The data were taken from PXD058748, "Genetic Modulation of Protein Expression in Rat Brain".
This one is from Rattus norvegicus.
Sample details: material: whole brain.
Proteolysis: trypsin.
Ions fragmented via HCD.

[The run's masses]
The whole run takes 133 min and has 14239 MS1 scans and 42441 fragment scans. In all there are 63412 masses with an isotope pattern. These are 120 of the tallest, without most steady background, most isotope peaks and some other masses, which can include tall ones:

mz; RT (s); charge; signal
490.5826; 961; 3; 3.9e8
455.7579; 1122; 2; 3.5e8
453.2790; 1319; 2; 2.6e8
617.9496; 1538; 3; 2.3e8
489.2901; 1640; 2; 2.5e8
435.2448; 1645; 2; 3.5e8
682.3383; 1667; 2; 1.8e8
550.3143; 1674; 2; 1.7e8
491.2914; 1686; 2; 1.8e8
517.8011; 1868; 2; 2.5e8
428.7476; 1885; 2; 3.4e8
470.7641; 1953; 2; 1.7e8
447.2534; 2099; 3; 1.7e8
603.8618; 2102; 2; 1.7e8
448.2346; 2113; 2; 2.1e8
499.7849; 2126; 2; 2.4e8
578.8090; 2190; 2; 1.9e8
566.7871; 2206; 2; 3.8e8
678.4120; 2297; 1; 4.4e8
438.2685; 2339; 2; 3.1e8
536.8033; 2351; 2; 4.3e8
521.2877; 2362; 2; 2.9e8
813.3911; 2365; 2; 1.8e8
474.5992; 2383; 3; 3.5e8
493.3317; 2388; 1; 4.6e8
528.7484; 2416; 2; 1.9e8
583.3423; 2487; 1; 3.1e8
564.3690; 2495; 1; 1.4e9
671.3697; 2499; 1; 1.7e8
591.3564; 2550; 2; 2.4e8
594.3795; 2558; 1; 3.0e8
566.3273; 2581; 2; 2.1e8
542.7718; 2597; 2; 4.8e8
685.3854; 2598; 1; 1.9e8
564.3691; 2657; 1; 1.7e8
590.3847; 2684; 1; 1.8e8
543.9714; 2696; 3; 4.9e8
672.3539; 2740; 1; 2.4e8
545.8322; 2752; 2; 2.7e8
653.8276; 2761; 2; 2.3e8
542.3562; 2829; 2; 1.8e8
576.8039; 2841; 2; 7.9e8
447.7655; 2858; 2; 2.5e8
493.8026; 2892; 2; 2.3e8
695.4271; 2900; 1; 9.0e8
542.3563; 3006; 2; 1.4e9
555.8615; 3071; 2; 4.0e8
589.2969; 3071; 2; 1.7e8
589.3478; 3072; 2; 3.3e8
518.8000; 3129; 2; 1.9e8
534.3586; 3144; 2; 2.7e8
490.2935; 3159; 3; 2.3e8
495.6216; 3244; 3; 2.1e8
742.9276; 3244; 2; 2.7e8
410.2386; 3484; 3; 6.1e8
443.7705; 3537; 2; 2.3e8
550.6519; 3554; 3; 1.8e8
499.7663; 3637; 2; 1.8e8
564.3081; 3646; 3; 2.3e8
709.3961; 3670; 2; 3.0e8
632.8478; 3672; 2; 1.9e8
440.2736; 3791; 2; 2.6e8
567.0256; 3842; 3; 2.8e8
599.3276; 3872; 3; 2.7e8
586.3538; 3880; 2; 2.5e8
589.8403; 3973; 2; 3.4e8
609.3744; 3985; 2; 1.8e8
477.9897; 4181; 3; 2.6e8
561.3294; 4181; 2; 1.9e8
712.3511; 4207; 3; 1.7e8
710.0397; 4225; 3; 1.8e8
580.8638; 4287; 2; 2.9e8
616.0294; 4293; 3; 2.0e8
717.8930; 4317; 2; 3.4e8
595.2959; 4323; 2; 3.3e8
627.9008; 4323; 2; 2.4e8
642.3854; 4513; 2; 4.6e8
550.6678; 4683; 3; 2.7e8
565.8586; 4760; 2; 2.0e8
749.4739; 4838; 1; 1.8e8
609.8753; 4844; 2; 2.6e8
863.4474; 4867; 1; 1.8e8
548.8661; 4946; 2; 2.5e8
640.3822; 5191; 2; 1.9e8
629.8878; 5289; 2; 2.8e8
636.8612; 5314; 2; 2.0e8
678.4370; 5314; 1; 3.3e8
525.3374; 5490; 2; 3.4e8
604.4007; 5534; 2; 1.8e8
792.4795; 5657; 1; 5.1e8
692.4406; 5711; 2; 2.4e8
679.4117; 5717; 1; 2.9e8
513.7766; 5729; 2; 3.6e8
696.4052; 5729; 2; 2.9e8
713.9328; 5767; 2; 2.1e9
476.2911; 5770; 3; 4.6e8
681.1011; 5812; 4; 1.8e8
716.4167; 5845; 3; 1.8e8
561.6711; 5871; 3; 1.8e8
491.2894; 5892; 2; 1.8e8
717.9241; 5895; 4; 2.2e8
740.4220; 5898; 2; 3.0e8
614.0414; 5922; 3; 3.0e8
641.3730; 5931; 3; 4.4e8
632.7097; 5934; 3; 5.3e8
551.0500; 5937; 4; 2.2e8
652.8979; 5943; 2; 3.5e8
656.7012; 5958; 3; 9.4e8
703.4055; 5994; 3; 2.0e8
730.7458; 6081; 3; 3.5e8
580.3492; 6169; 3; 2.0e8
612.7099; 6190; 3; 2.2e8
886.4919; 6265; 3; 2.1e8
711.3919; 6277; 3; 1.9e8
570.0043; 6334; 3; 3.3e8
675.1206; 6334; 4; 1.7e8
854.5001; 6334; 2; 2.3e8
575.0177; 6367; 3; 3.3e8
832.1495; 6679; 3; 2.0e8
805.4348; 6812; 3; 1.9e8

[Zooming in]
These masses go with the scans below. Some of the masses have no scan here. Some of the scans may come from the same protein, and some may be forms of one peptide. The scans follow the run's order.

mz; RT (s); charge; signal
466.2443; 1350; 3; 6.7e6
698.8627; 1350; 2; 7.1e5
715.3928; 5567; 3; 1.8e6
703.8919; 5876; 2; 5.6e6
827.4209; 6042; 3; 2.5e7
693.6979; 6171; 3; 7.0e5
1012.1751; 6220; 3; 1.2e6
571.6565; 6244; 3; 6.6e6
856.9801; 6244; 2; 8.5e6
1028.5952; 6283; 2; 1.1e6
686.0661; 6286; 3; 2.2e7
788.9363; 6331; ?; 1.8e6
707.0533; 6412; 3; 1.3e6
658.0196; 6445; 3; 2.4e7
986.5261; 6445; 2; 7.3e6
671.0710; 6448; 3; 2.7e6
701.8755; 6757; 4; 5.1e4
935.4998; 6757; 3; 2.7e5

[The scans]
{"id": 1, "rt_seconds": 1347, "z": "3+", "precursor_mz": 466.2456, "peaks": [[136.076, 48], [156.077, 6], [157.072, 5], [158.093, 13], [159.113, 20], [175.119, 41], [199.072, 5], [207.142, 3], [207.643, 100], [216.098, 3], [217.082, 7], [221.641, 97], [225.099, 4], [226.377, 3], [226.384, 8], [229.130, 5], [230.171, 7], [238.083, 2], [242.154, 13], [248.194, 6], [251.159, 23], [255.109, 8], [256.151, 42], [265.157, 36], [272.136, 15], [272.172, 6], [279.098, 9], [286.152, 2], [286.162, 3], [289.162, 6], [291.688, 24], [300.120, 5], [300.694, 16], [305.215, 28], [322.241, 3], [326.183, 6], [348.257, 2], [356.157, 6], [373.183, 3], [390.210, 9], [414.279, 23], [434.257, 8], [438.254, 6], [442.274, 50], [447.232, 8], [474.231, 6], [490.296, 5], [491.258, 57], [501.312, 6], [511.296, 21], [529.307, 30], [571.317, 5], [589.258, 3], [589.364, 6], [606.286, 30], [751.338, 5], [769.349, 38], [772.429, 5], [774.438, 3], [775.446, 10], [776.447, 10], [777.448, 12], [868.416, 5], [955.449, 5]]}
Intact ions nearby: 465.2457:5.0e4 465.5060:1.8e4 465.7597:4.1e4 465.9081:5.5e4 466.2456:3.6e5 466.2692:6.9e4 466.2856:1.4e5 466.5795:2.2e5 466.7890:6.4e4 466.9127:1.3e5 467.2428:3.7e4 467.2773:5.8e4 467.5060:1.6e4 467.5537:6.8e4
Putative peptide: (tmtpro)-HSVYDTTNR, 0.99
Fragment assignments:
  175.119 y1
  289.162 y2
  390.210 y3
  491.258 y4
  606.286 y5
  769.349 y6
  868.416 y7
  955.449 y8
  442.274 b1
  221.641 b1^2
  529.307 b2
  265.157 b2^2
  158.093 y1-NH3
  272.136 y2-NH3
  373.183 y3-NH3
  474.231 y4-NH3
  589.258 y5-NH3
  751.338 y6-H2O
  511.296 b2-H2O
  256.151 b2-H2O^2
  414.279 a1
  501.312 a2
  199.072 internal-DT-H2O
  216.098 internal-TN
  217.082 internal-DT
  279.098 internal-YD
  136.076 Y immonium
  305.215 cleaved tag

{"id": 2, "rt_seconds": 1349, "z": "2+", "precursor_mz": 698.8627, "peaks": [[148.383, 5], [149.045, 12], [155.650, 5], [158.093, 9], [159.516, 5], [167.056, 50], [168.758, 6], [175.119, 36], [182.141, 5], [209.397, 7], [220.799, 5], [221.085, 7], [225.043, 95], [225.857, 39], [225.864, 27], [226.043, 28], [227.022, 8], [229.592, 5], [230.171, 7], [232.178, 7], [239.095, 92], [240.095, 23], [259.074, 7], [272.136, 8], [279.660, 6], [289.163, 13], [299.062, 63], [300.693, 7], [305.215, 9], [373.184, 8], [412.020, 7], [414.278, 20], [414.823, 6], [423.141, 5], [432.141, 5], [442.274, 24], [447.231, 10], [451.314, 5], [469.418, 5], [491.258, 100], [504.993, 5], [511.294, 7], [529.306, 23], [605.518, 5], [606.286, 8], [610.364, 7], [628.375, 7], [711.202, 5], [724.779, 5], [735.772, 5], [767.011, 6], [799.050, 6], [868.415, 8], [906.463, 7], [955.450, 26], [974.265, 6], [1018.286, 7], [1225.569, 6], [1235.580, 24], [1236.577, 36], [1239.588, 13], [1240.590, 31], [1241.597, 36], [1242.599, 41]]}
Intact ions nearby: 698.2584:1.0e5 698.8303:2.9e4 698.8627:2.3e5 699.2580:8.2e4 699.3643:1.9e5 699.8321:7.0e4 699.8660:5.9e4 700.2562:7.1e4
The same neutral mass as scan 1, at another charge and at about the same time. Shared peaks include that scan's b1, b2, y1, y2, y4, y5, y7 and y8.
Putative peptide: (tmtpro)-HSVYDTTNR, 0.99
Fragment assignments:
  175.119 y1
  289.163 y2
  491.258 y4
  606.286 y5
  868.415 y7
  955.450 y8
  442.274 b1
  529.306 b2
  628.375 b3
  906.463 b5
  158.093 y1-NH3
  272.136 y2-NH3
  373.184 y3-NH3
  511.294 b2-H2O
  610.364 b3-H2O
  414.278 a1
  305.215 cleaved tag

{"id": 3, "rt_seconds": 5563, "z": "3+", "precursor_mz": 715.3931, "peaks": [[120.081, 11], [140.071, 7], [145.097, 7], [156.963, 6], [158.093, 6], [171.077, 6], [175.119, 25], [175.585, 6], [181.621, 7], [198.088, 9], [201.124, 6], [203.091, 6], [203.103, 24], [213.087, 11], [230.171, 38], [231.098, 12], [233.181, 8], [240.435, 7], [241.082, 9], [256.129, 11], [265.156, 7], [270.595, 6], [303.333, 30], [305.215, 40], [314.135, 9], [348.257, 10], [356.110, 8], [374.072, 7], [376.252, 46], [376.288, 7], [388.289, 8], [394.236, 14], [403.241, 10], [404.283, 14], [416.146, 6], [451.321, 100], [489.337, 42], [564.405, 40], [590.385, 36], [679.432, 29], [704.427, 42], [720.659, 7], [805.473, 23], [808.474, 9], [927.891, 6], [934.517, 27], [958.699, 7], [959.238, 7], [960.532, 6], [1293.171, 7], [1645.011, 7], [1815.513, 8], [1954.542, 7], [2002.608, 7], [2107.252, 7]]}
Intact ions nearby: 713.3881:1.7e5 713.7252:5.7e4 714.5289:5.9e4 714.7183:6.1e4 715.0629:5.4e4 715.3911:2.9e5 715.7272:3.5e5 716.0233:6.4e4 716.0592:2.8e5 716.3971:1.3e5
Putative peptide: (tmtpro)-ALTNTETATEEDIK(tmtpro), 0.99
Fragment assignments:
  451.321 y1
  564.405 y2
  679.432 y3
  808.474 y4
  376.252 b1
  489.337 b2
  590.385 b3
  704.427 b4
  805.473 b5
  934.517 b6
  348.257 a1
  203.103 internal-TE-CO
  213.087 internal-TE-H2O
  231.098 internal-TE
  305.215 cleaved tag

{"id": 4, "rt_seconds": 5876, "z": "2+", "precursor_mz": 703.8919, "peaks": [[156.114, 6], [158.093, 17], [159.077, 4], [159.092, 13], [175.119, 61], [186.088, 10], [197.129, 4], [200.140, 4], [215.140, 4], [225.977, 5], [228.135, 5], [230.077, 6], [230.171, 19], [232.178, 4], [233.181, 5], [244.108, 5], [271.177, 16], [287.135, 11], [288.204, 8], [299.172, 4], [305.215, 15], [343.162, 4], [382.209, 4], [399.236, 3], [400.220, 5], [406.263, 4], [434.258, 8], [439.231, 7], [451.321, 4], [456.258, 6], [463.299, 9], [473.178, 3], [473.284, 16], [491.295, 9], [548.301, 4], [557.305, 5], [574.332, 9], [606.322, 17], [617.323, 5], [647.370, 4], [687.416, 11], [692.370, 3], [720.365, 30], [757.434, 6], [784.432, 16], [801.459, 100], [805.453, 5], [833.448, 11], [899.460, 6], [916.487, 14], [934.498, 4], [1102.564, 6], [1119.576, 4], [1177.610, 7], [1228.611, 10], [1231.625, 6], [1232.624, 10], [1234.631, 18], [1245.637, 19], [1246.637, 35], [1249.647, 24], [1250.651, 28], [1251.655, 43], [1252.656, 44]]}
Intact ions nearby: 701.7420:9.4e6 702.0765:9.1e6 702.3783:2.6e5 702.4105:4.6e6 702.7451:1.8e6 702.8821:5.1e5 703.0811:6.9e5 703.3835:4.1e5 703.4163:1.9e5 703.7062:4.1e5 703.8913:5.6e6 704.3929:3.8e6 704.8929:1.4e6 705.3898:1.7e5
Putative peptide: (tmtpro)-WDNLTGQLR, 0.99
Fragment assignments:
  175.119 y1
  288.204 y2
  473.284 y4
  574.332 y5
  687.416 y6
  801.459 y7
  916.487 y8
  491.295 b1
  606.322 b2
  720.365 b3
  833.448 b4
  934.498 b5
  1119.576 b7
  158.093 y1-NH3
  271.177 y2-NH3
  399.236 y3-NH3
  456.258 y4-NH3
  557.305 y5-NH3
  784.432 y7-NH3
  899.460 y8-NH3
  463.299 a1
  692.370 a3
  805.453 a4
  159.077 internal-TG
  186.088 internal-GQ
  197.129 internal-LT-H2O
  200.140 internal-NL-CO
  215.140 internal-LT
  228.135 internal-NL
  230.077 internal-DN
  287.135 internal-TGQ
  299.172 internal-GQL
  343.162 internal-DNL
  400.220 internal-LTGQ
  159.092 W immonium
  305.215 cleaved tag

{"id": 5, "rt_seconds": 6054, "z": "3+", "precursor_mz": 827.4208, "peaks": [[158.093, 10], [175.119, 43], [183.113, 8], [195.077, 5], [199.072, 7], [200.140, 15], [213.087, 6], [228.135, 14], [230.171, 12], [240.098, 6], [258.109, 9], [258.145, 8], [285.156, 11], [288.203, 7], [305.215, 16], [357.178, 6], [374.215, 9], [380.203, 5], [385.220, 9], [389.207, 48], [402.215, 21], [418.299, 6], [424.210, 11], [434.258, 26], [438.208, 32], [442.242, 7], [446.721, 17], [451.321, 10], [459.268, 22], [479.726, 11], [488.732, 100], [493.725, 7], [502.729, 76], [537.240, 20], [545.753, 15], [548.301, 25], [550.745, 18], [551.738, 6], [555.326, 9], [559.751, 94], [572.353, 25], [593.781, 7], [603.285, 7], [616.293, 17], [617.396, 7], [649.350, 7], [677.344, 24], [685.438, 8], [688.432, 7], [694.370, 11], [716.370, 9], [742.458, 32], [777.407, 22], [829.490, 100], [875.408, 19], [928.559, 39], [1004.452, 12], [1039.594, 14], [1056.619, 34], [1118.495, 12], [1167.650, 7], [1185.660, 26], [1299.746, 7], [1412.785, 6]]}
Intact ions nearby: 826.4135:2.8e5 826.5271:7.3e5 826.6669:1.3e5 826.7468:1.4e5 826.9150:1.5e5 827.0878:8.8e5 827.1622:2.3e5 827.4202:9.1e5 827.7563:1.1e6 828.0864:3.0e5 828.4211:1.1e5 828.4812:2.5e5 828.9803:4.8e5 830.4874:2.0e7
Putative peptide: (tmtpro)-ENEM(ox)DENLEQVSGIIGNLR, 0.90
Fragment assignments:
  175.119 y1
  288.203 y2
  459.268 y4
  572.353 y5
  685.438 y6
  742.458 y7
  829.490 y8
  928.559 y9
  1056.619 y10
  1185.660 y11
  1412.785 y13
  434.258 b1
  548.301 b2
  677.344 b3
  158.093 y1-NH3
  385.220 y3-NH3
  442.242 y4-NH3
  555.326 y5-NH3
  1039.594 y10-NH3
  1167.650 y11-H2O
  875.408 b5-CH4SO
  1004.452 b6-CH4SO
  1118.495 b7-CH4SO
  649.350 a3
  258.145 internal-SGI
  285.156 internal-IGN
  357.178 internal-ENL
  305.215 cleaved tag

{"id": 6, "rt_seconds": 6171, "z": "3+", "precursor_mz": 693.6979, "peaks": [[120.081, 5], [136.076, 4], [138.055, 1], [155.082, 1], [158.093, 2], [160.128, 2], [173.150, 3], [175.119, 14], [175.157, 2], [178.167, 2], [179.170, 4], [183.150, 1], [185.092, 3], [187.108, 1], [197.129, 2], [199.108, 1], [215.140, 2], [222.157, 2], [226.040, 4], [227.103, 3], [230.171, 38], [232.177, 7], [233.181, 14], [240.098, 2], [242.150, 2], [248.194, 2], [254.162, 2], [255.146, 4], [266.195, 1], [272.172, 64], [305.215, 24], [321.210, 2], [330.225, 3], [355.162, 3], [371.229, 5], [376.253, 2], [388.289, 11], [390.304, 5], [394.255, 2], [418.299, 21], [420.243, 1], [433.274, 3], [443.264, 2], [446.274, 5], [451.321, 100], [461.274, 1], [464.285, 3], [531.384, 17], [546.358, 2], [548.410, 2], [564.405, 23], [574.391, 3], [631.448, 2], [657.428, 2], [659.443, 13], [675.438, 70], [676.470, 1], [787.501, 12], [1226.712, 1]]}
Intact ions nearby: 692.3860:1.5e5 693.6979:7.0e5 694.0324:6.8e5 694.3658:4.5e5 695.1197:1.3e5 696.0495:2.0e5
Putative peptide: (tmtpro)-LLQQLAM(ox)TGTEEGDPR, 0.90
Fragment assignments:
  175.119 y1
  272.172 y2
  418.299 b1
  531.384 b2
  659.443 b3
  787.501 b4
  158.093 y1-NH3
  254.162 y2-H2O
  255.146 y2-NH3
  390.304 a1
  631.448 a3
  305.215 cleaved tag

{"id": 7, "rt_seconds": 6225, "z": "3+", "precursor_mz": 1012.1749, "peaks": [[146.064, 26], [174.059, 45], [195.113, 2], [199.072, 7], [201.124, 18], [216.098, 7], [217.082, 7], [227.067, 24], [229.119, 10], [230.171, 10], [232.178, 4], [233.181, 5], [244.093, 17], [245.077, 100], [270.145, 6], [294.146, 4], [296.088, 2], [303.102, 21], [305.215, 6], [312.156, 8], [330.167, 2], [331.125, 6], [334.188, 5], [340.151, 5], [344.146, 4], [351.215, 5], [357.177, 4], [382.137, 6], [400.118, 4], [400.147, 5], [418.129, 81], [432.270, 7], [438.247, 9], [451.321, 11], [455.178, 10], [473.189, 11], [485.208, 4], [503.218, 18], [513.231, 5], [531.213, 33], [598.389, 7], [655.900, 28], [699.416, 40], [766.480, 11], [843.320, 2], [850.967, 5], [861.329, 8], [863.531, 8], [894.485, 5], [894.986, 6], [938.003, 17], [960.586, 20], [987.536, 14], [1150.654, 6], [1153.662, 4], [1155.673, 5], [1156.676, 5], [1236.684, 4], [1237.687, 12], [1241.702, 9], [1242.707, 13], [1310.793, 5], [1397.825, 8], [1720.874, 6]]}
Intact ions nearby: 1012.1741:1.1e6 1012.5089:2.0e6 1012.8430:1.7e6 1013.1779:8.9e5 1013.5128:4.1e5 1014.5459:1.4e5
Putative peptide: (ac)-MEDIDQSSLVSSSTDSPPRPPPAFK(tmtpro), 0.99
Fragment assignments:
  451.321 y1
  598.389 y2
  766.480 y4
  863.531 y5
  432.270 y5^2
  960.586 y6
  1310.793 y9
  655.900 y9^2
  1397.825 y10
  699.416 y10^2
  850.967 y13^2
  894.485 y14^2
  938.003 y15^2
  987.536 y16^2
  174.059 b1
  303.102 b2
  418.129 b3
  531.213 b4
  861.329 b7
  400.118 b3-H2O
  843.320 b7-H2O
  146.064 a1
  503.218 a4
  195.113 internal-PP
  199.072 internal-TD-H2O
  201.124 internal-SL
  216.098 internal-QS
  217.082 internal-TD
  227.067 internal-ED-H2O
  229.119 internal-DI
  244.093 internal-DQ
  245.077 internal-ED
  331.125 internal-DQS
  344.146 internal-DID
  351.215 internal-PPR
  357.177 internal-IDQ
  438.247 internal-SPPR
  473.189 internal-EDID
  305.215 cleaved tag
  894.986 y14^2 isotope

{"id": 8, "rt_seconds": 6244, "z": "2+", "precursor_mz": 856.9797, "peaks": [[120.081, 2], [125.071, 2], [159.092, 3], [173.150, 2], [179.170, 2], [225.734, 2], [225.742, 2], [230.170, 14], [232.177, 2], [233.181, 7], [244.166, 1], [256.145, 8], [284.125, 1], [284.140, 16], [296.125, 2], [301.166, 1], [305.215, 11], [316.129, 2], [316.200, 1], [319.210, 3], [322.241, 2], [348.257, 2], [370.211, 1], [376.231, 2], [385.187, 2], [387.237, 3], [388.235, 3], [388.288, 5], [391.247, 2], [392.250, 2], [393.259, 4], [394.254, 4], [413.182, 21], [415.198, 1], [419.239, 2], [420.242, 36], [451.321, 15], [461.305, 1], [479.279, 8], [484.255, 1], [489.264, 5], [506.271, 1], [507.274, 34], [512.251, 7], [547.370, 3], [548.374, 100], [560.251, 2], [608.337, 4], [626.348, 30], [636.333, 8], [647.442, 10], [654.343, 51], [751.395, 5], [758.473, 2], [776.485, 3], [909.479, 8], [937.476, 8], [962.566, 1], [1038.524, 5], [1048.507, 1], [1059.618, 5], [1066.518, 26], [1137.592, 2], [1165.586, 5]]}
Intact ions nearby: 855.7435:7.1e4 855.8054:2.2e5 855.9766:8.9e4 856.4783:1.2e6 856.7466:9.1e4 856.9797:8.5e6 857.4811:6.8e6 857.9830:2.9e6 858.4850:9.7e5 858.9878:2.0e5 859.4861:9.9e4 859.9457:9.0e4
Putative peptide: (tmtpro)-DSFPWEVPK(tmtpro), 0.99
Fragment assignments:
  451.321 y1
  548.374 y2
  647.442 y3
  776.485 y4
  962.566 y5
  1059.618 y6
  420.242 b1
  507.274 b2
  654.343 b3
  751.395 b4
  937.476 b5
  1066.518 b6
  1165.586 b7
  758.473 y4-H2O
  489.264 b2-H2O
  636.333 b3-H2O
  1048.507 b6-H2O
  392.250 a1
  479.279 a2
  626.348 a3
  909.479 a5
  1038.524 a6
  1137.592 a7
  256.145 internal-PW-CO
  284.140 internal-PW
  316.129 internal-WE
  413.182 internal-PWE
  415.198 internal-WEV
  512.251 internal-PWEV
  560.251 internal-FPWE
  120.081 F immonium
  159.092 W immonium
  305.215 cleaved tag

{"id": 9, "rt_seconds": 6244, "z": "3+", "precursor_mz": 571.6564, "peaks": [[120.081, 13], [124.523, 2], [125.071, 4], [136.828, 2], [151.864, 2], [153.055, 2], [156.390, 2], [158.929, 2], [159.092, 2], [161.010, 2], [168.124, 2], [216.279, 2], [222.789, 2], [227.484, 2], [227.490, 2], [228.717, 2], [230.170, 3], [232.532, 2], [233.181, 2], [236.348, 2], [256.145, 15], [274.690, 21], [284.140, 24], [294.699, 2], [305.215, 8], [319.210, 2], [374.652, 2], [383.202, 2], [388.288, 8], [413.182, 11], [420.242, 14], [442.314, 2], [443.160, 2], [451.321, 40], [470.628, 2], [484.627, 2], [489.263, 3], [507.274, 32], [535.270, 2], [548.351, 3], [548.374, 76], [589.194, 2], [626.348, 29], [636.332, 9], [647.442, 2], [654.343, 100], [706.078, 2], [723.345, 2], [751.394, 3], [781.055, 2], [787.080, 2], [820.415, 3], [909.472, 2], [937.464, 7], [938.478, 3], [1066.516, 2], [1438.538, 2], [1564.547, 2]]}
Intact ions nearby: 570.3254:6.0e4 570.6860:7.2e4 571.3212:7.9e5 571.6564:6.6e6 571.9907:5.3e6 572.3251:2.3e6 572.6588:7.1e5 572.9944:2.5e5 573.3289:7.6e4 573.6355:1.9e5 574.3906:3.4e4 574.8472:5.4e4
The same neutral mass as scan 8, in a different charge state and at about the same time. The peaks in common include that scan's b1, b2, b3, b4, b6, y1, y2 and y3.
Putative peptide: (tmtpro)-DSFPWEVPK(tmtpro), 0.99
Fragment assignments:
  451.321 y1
  548.374 y2
  274.690 y2^2
  647.442 y3
  420.242 b1
  507.274 b2
  654.343 b3
  751.394 b4
  1066.516 b6
  489.263 b2-H2O
  636.332 b3-H2O
  626.348 a3
  256.145 internal-PW-CO
  284.140 internal-PW
  413.182 internal-PWE
  120.081 F immonium
  159.092 W immonium
  305.215 cleaved tag

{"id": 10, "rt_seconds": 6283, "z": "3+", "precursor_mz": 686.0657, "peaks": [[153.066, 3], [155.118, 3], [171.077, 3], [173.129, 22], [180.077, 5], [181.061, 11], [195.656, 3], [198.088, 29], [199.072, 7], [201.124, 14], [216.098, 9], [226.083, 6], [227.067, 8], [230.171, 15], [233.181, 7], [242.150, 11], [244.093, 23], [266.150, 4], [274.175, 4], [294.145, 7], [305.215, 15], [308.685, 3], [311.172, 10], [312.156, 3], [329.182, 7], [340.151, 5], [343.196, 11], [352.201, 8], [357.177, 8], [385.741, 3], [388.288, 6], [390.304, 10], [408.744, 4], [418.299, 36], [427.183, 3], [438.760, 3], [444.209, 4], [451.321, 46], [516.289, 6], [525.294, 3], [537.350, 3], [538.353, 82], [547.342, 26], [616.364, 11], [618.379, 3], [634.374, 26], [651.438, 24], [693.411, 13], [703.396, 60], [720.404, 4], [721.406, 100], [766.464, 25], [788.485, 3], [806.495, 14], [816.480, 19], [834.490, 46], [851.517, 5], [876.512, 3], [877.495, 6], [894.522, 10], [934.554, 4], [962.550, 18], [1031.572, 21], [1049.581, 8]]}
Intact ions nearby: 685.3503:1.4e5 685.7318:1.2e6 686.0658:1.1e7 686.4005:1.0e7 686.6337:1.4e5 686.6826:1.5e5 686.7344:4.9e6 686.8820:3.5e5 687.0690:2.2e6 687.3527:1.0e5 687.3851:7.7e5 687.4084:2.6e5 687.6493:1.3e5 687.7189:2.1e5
Putative peptide: (tmtpro)-IESSIQSLQDLSK(tmtpro), 0.99
Fragment assignments:
  451.321 y1
  538.353 y2
  651.438 y3
  766.464 y4
  894.522 y5
  418.299 b1
  547.342 b2
  634.374 b3
  721.406 b4
  834.490 b5
  962.550 b6
  1049.581 b7
  876.512 y5-H2O
  877.495 y5-NH3
  438.760 y5-H2O^2
  616.364 b3-H2O
  703.396 b4-H2O
  816.480 b5-H2O
  1031.572 b7-H2O
  390.304 a1
  693.411 a4
  806.495 a5
  934.554 a6
  173.129 internal-SI-CO
  198.088 internal-QS-H2O
  201.124 internal-SI
  216.098 internal-QS
  242.150 internal-IQ
  244.093 internal-QD
  311.172 internal-SIQ-H2O
  329.182 internal-SIQ
  357.177 internal-LQD
  444.209 internal-SLQD
  305.215 cleaved tag

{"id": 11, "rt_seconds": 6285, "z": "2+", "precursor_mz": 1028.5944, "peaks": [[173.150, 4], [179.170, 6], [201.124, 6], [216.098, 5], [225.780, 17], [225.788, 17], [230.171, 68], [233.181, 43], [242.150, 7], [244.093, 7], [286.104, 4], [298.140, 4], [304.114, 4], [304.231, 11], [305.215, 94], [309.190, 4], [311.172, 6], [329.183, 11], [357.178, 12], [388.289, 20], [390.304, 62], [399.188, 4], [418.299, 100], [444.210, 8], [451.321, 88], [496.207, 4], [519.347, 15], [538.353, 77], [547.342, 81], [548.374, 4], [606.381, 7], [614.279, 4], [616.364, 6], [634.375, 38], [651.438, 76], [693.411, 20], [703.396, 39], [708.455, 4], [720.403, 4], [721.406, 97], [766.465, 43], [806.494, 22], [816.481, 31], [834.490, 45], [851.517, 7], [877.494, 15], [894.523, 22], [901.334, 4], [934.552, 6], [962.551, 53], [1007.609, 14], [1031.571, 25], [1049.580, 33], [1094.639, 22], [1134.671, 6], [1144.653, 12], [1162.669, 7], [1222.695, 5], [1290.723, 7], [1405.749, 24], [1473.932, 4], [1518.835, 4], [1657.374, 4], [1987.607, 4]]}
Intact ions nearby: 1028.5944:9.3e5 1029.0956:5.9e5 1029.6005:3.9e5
Same neutral mass as scan 10, at another charge and at about the same time. The peaks in common include scan 10's b5, b6, b7, y1, y2, y3, y4 and y5.
Putative peptide: (tmtpro)-IESSIQSLQDLSK(tmtpro), 0.99
Fragment assignments:
  451.321 y1
  538.353 y2
  651.438 y3
  766.465 y4
  894.523 y5
  1007.609 y6
  1094.639 y7
  1222.695 y8
  418.299 b1
  547.342 b2
  634.375 b3
  721.406 b4
  834.490 b5
  962.551 b6
  1049.580 b7
  1162.669 b8
  1290.723 b9
  1405.749 b10
  1518.835 b11
  877.494 y5-NH3
  616.364 b3-H2O
  703.396 b4-H2O
  816.481 b5-H2O
  1031.571 b7-H2O
  1144.653 b8-H2O
  390.304 a1
  519.347 a2
  606.381 a3
  693.411 a4
  806.494 a5
  934.552 a6
  1134.671 a8
  201.124 internal-SI
  216.098 internal-QS
  242.150 internal-IQ
  244.093 internal-QD
  286.104 internal-ESS-H2O
  304.114 internal-ESS
  311.172 internal-SIQ-H2O
  329.183 internal-SIQ
  357.178 internal-LQD
  444.210 internal-SLQD
  305.215 cleaved tag

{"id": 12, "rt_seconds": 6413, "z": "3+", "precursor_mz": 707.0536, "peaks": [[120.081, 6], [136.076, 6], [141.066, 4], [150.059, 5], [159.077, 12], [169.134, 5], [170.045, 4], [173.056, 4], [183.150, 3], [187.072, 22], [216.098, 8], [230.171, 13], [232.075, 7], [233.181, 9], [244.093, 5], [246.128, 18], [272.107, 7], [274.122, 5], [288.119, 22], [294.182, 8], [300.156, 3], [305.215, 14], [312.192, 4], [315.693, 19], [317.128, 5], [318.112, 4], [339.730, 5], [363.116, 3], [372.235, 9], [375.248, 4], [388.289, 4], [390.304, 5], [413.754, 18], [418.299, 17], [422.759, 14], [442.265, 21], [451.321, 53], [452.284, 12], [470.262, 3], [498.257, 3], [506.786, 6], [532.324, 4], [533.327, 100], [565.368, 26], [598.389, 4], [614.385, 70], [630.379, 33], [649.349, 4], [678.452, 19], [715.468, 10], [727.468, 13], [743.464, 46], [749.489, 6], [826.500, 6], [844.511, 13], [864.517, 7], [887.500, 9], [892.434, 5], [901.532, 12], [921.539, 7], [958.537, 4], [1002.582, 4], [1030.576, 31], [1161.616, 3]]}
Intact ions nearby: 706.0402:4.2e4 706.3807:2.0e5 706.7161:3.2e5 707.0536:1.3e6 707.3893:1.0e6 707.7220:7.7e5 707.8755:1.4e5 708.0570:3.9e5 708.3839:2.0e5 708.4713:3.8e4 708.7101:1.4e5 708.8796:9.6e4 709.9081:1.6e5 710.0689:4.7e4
Putative peptide: (tmtpro)-LDPLTGEMAC(cam)IYK(tmtpro), 0.99
Fragment assignments:
  451.321 y1
  614.385 y2
  727.468 y3
  887.500 y4
  958.537 y5
  418.299 b1
  533.327 b2
  630.379 b3
  743.464 b4
  844.511 b5
  901.532 b6
  1030.576 b7
  1161.616 b8
  826.500 b5-H2O
  390.304 a1
  715.468 a4
  1002.582 a7
  141.066 internal-TG-H2O
  159.077 internal-TG
  187.072 internal-GE
  232.075 internal-AC(cam)
  246.128 internal-C(cam)I-CO
  274.122 internal-C(cam)I
  288.119 internal-TGE
  294.182 internal-PLT-H2O
  312.192 internal-PLT
  318.112 internal-GEM
  363.116 internal-MAC(cam)
  498.257 internal-PLTGE
  136.076 Y immonium
  305.215 cleaved tag

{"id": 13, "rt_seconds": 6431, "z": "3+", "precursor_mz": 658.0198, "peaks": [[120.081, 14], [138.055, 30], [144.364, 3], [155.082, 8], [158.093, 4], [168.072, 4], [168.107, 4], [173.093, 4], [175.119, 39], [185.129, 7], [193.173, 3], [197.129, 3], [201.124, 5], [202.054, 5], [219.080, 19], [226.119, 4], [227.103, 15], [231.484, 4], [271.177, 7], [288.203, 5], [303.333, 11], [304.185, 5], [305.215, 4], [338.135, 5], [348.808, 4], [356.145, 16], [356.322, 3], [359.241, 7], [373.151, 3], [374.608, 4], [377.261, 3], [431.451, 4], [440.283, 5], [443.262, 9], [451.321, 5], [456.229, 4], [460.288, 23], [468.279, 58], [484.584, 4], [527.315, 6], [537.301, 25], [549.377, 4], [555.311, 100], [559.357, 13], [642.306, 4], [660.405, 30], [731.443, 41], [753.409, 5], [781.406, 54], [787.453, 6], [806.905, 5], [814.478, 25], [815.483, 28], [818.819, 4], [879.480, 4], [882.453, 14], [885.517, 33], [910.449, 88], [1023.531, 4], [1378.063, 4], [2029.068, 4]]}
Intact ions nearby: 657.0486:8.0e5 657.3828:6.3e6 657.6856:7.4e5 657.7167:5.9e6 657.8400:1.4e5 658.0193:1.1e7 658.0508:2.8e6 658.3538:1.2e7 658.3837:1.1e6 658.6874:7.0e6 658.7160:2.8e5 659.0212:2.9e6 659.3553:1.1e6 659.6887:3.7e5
Putative peptide: (tmtpro)-YSPEEIAM(ox)ATVTALR, 0.99
Fragment assignments:
  175.119 y1
  288.203 y2
  359.241 y3
  460.288 y4
  559.357 y5
  660.405 y6
  731.443 y7
  468.279 b1
  555.311 b2
  781.406 b4
  910.449 b5
  1023.531 b6
  158.093 y1-NH3
  271.177 y2-NH3
  443.262 y4-NH3
  814.478 y8-CH4SO
  885.517 y9-CH4SO
  537.301 b2-H2O
  440.283 a1
  527.315 a2
  753.409 a4
  882.453 a5
  155.082 internal-AT-H2O
  173.093 internal-AT
  185.129 internal-IA
  201.124 internal-TV
  219.080 internal-AM(ox)
  227.103 internal-PE
  338.135 internal-PEE-H2O
  356.145 internal-PEE
  305.215 cleaved tag

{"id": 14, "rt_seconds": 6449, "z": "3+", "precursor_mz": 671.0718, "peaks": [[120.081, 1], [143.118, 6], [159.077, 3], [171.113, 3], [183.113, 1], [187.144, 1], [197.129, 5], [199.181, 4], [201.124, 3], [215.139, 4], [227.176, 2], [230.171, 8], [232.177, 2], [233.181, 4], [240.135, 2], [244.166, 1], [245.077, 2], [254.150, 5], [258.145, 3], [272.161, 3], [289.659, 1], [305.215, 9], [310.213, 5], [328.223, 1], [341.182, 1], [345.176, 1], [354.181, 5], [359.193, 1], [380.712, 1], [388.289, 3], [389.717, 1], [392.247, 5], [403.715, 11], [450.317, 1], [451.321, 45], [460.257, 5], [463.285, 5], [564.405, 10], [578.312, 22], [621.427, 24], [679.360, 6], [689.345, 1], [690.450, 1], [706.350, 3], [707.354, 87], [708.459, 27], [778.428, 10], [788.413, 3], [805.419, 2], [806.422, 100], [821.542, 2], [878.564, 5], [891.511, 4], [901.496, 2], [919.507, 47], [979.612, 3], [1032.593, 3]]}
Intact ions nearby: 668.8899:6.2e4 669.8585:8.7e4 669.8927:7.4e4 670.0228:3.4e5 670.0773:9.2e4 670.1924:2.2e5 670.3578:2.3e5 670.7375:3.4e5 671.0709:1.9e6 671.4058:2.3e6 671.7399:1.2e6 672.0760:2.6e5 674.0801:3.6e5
Putative peptide: (tmtpro)-SADEVLITGISGLK(tmtpro), 0.99
Fragment assignments:
  451.321 y1
  564.405 y2
  621.427 y3
  708.459 y4
  821.542 y5
  878.564 y6
  979.612 y7
  392.247 b1
  463.285 b2
  578.312 b3
  707.354 b4
  806.422 b5
  919.507 b6
  1032.593 b7
  690.450 y4-H2O
  689.345 b4-H2O
  788.413 b5-H2O
  901.496 b6-H2O
  679.360 a4
  778.428 a5
  891.511 a6
  143.118 internal-GI-CO
  159.077 internal-TG
  171.113 internal-GI
  183.113 internal-IS-H2O
  187.144 internal-IT-CO
  197.129 internal-IT-H2O
  199.181 internal-LI-CO
  201.124 internal-IS
  215.139 internal-IT
  227.176 internal-LI
  240.135 internal-GIS-H2O
  245.077 internal-DE
  254.150 internal-ITG-H2O
  258.145 internal-GIS
  272.161 internal-ITG
  310.213 internal-LIT-H2O
  328.223 internal-LIT
  359.193 internal-TGIS
  305.215 cleaved tag

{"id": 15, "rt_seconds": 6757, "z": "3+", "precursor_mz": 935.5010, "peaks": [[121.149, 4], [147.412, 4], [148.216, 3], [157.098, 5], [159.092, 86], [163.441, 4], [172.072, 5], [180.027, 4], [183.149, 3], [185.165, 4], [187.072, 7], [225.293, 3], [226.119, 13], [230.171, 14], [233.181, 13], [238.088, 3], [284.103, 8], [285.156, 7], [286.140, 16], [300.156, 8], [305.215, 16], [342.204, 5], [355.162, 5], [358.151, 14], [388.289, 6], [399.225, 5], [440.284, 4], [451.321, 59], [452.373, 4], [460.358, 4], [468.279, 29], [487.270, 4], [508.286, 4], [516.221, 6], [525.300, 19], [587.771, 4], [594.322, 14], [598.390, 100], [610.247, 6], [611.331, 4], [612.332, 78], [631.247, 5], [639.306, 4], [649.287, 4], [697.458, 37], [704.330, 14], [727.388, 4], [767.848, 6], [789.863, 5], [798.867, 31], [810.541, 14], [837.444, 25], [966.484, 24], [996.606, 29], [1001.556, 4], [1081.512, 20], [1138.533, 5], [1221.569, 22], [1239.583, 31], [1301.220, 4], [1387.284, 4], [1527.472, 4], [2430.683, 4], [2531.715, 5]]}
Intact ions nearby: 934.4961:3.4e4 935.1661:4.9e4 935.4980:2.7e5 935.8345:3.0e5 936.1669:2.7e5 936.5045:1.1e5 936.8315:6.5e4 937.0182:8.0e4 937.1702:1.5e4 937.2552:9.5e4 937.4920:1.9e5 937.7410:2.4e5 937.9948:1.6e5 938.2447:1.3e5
Putative peptide: (tmtpro)-YGSPQEDGTWNGLVGELVFK(tmtpro), 0.99
Fragment assignments:
  451.321 y1
  598.390 y2
  697.458 y3
  810.541 y4
  996.606 y6
  468.279 b1
  525.300 b2
  612.332 b3
  837.444 b5
  966.484 b6
  1081.512 b7
  1138.533 b8
  1239.583 b9
  594.322 b3-H2O
  1221.569 b9-H2O
  440.284 a1
  157.098 internal-VG
  172.072 internal-NG
  187.072 internal-GE
  226.119 internal-PQ
  285.156 internal-NGL
  286.140 internal-VGE
  300.156 internal-GEL
  342.204 internal-ELV
  355.162 internal-PQE
  358.151 internal-WNG
  399.225 internal-LVGE
  159.092 W immonium
  305.215 cleaved tag

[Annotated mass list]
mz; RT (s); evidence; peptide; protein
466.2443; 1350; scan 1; (tmtpro)-HSVYDTTNR; Dst
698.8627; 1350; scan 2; (tmtpro)-HSVYDTTNR; Dst
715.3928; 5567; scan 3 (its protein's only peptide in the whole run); (tmtpro)-ALTNTETATEEDIK(tmtpro); Samd9 (rests on one peptide)
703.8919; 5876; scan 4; (tmtpro)-WDNLTGQLR; Dst
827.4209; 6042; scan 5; (tmtpro)-ENEM(ox)DENLEQVSGIIGNLR; Snap25
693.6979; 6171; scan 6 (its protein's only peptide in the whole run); (tmtpro)-LLQQLAM(ox)TGTEEGDPR; Gapvd1 (rests on one peptide)
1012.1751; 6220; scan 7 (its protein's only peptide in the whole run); (ac)-MEDIDQSSLVSSSTDSPPRPPPAFK(tmtpro); Rtn4 (rests on one peptide)
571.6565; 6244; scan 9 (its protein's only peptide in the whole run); (tmtpro)-DSFPWEVPK(tmtpro); Mat2a (rests on one peptide)
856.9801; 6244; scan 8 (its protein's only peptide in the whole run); (tmtpro)-DSFPWEVPK(tmtpro); Mat2a (rests on one peptide)
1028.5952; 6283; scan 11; (tmtpro)-IESSIQSLQDLSK(tmtpro); Grid2
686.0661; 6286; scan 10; (tmtpro)-IESSIQSLQDLSK(tmtpro); Grid2
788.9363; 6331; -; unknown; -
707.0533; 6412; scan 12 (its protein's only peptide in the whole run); (tmtpro)-LDPLTGEMAC(cam)IYK(tmtpro); Osbp2 (rests on one peptide)
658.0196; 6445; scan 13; (tmtpro)-YSPEEIAM(ox)ATVTALR; Aldoc
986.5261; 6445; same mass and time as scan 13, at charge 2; (tmtpro)-YSPEEIAM(ox)ATVTALR; Aldoc
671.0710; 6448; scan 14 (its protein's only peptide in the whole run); (tmtpro)-SADEVLITGISGLK(tmtpro); Snx32 (rests on one peptide)
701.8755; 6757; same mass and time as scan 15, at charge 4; (tmtpro)-YGSPQEDGTWNGLVGELVFK(tmtpro); Grid2
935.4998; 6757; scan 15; (tmtpro)-YGSPQEDGTWNGLVGELVFK(tmtpro); Grid2

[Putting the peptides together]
- Scans 1, 2 and 4: 2 peptides of Dystonin (Dst, A0A8I5ZQD4). These scans cover residues 4810-4818 and 6851-6859 of its 7701 residues.
- Scans 10, 11 and 15: 2 peptides of Glutamate receptor ionotropic, delta-2 (Grid2, Q63226). These scans cover residues 496-515 and 661-673 of its 1007 residues.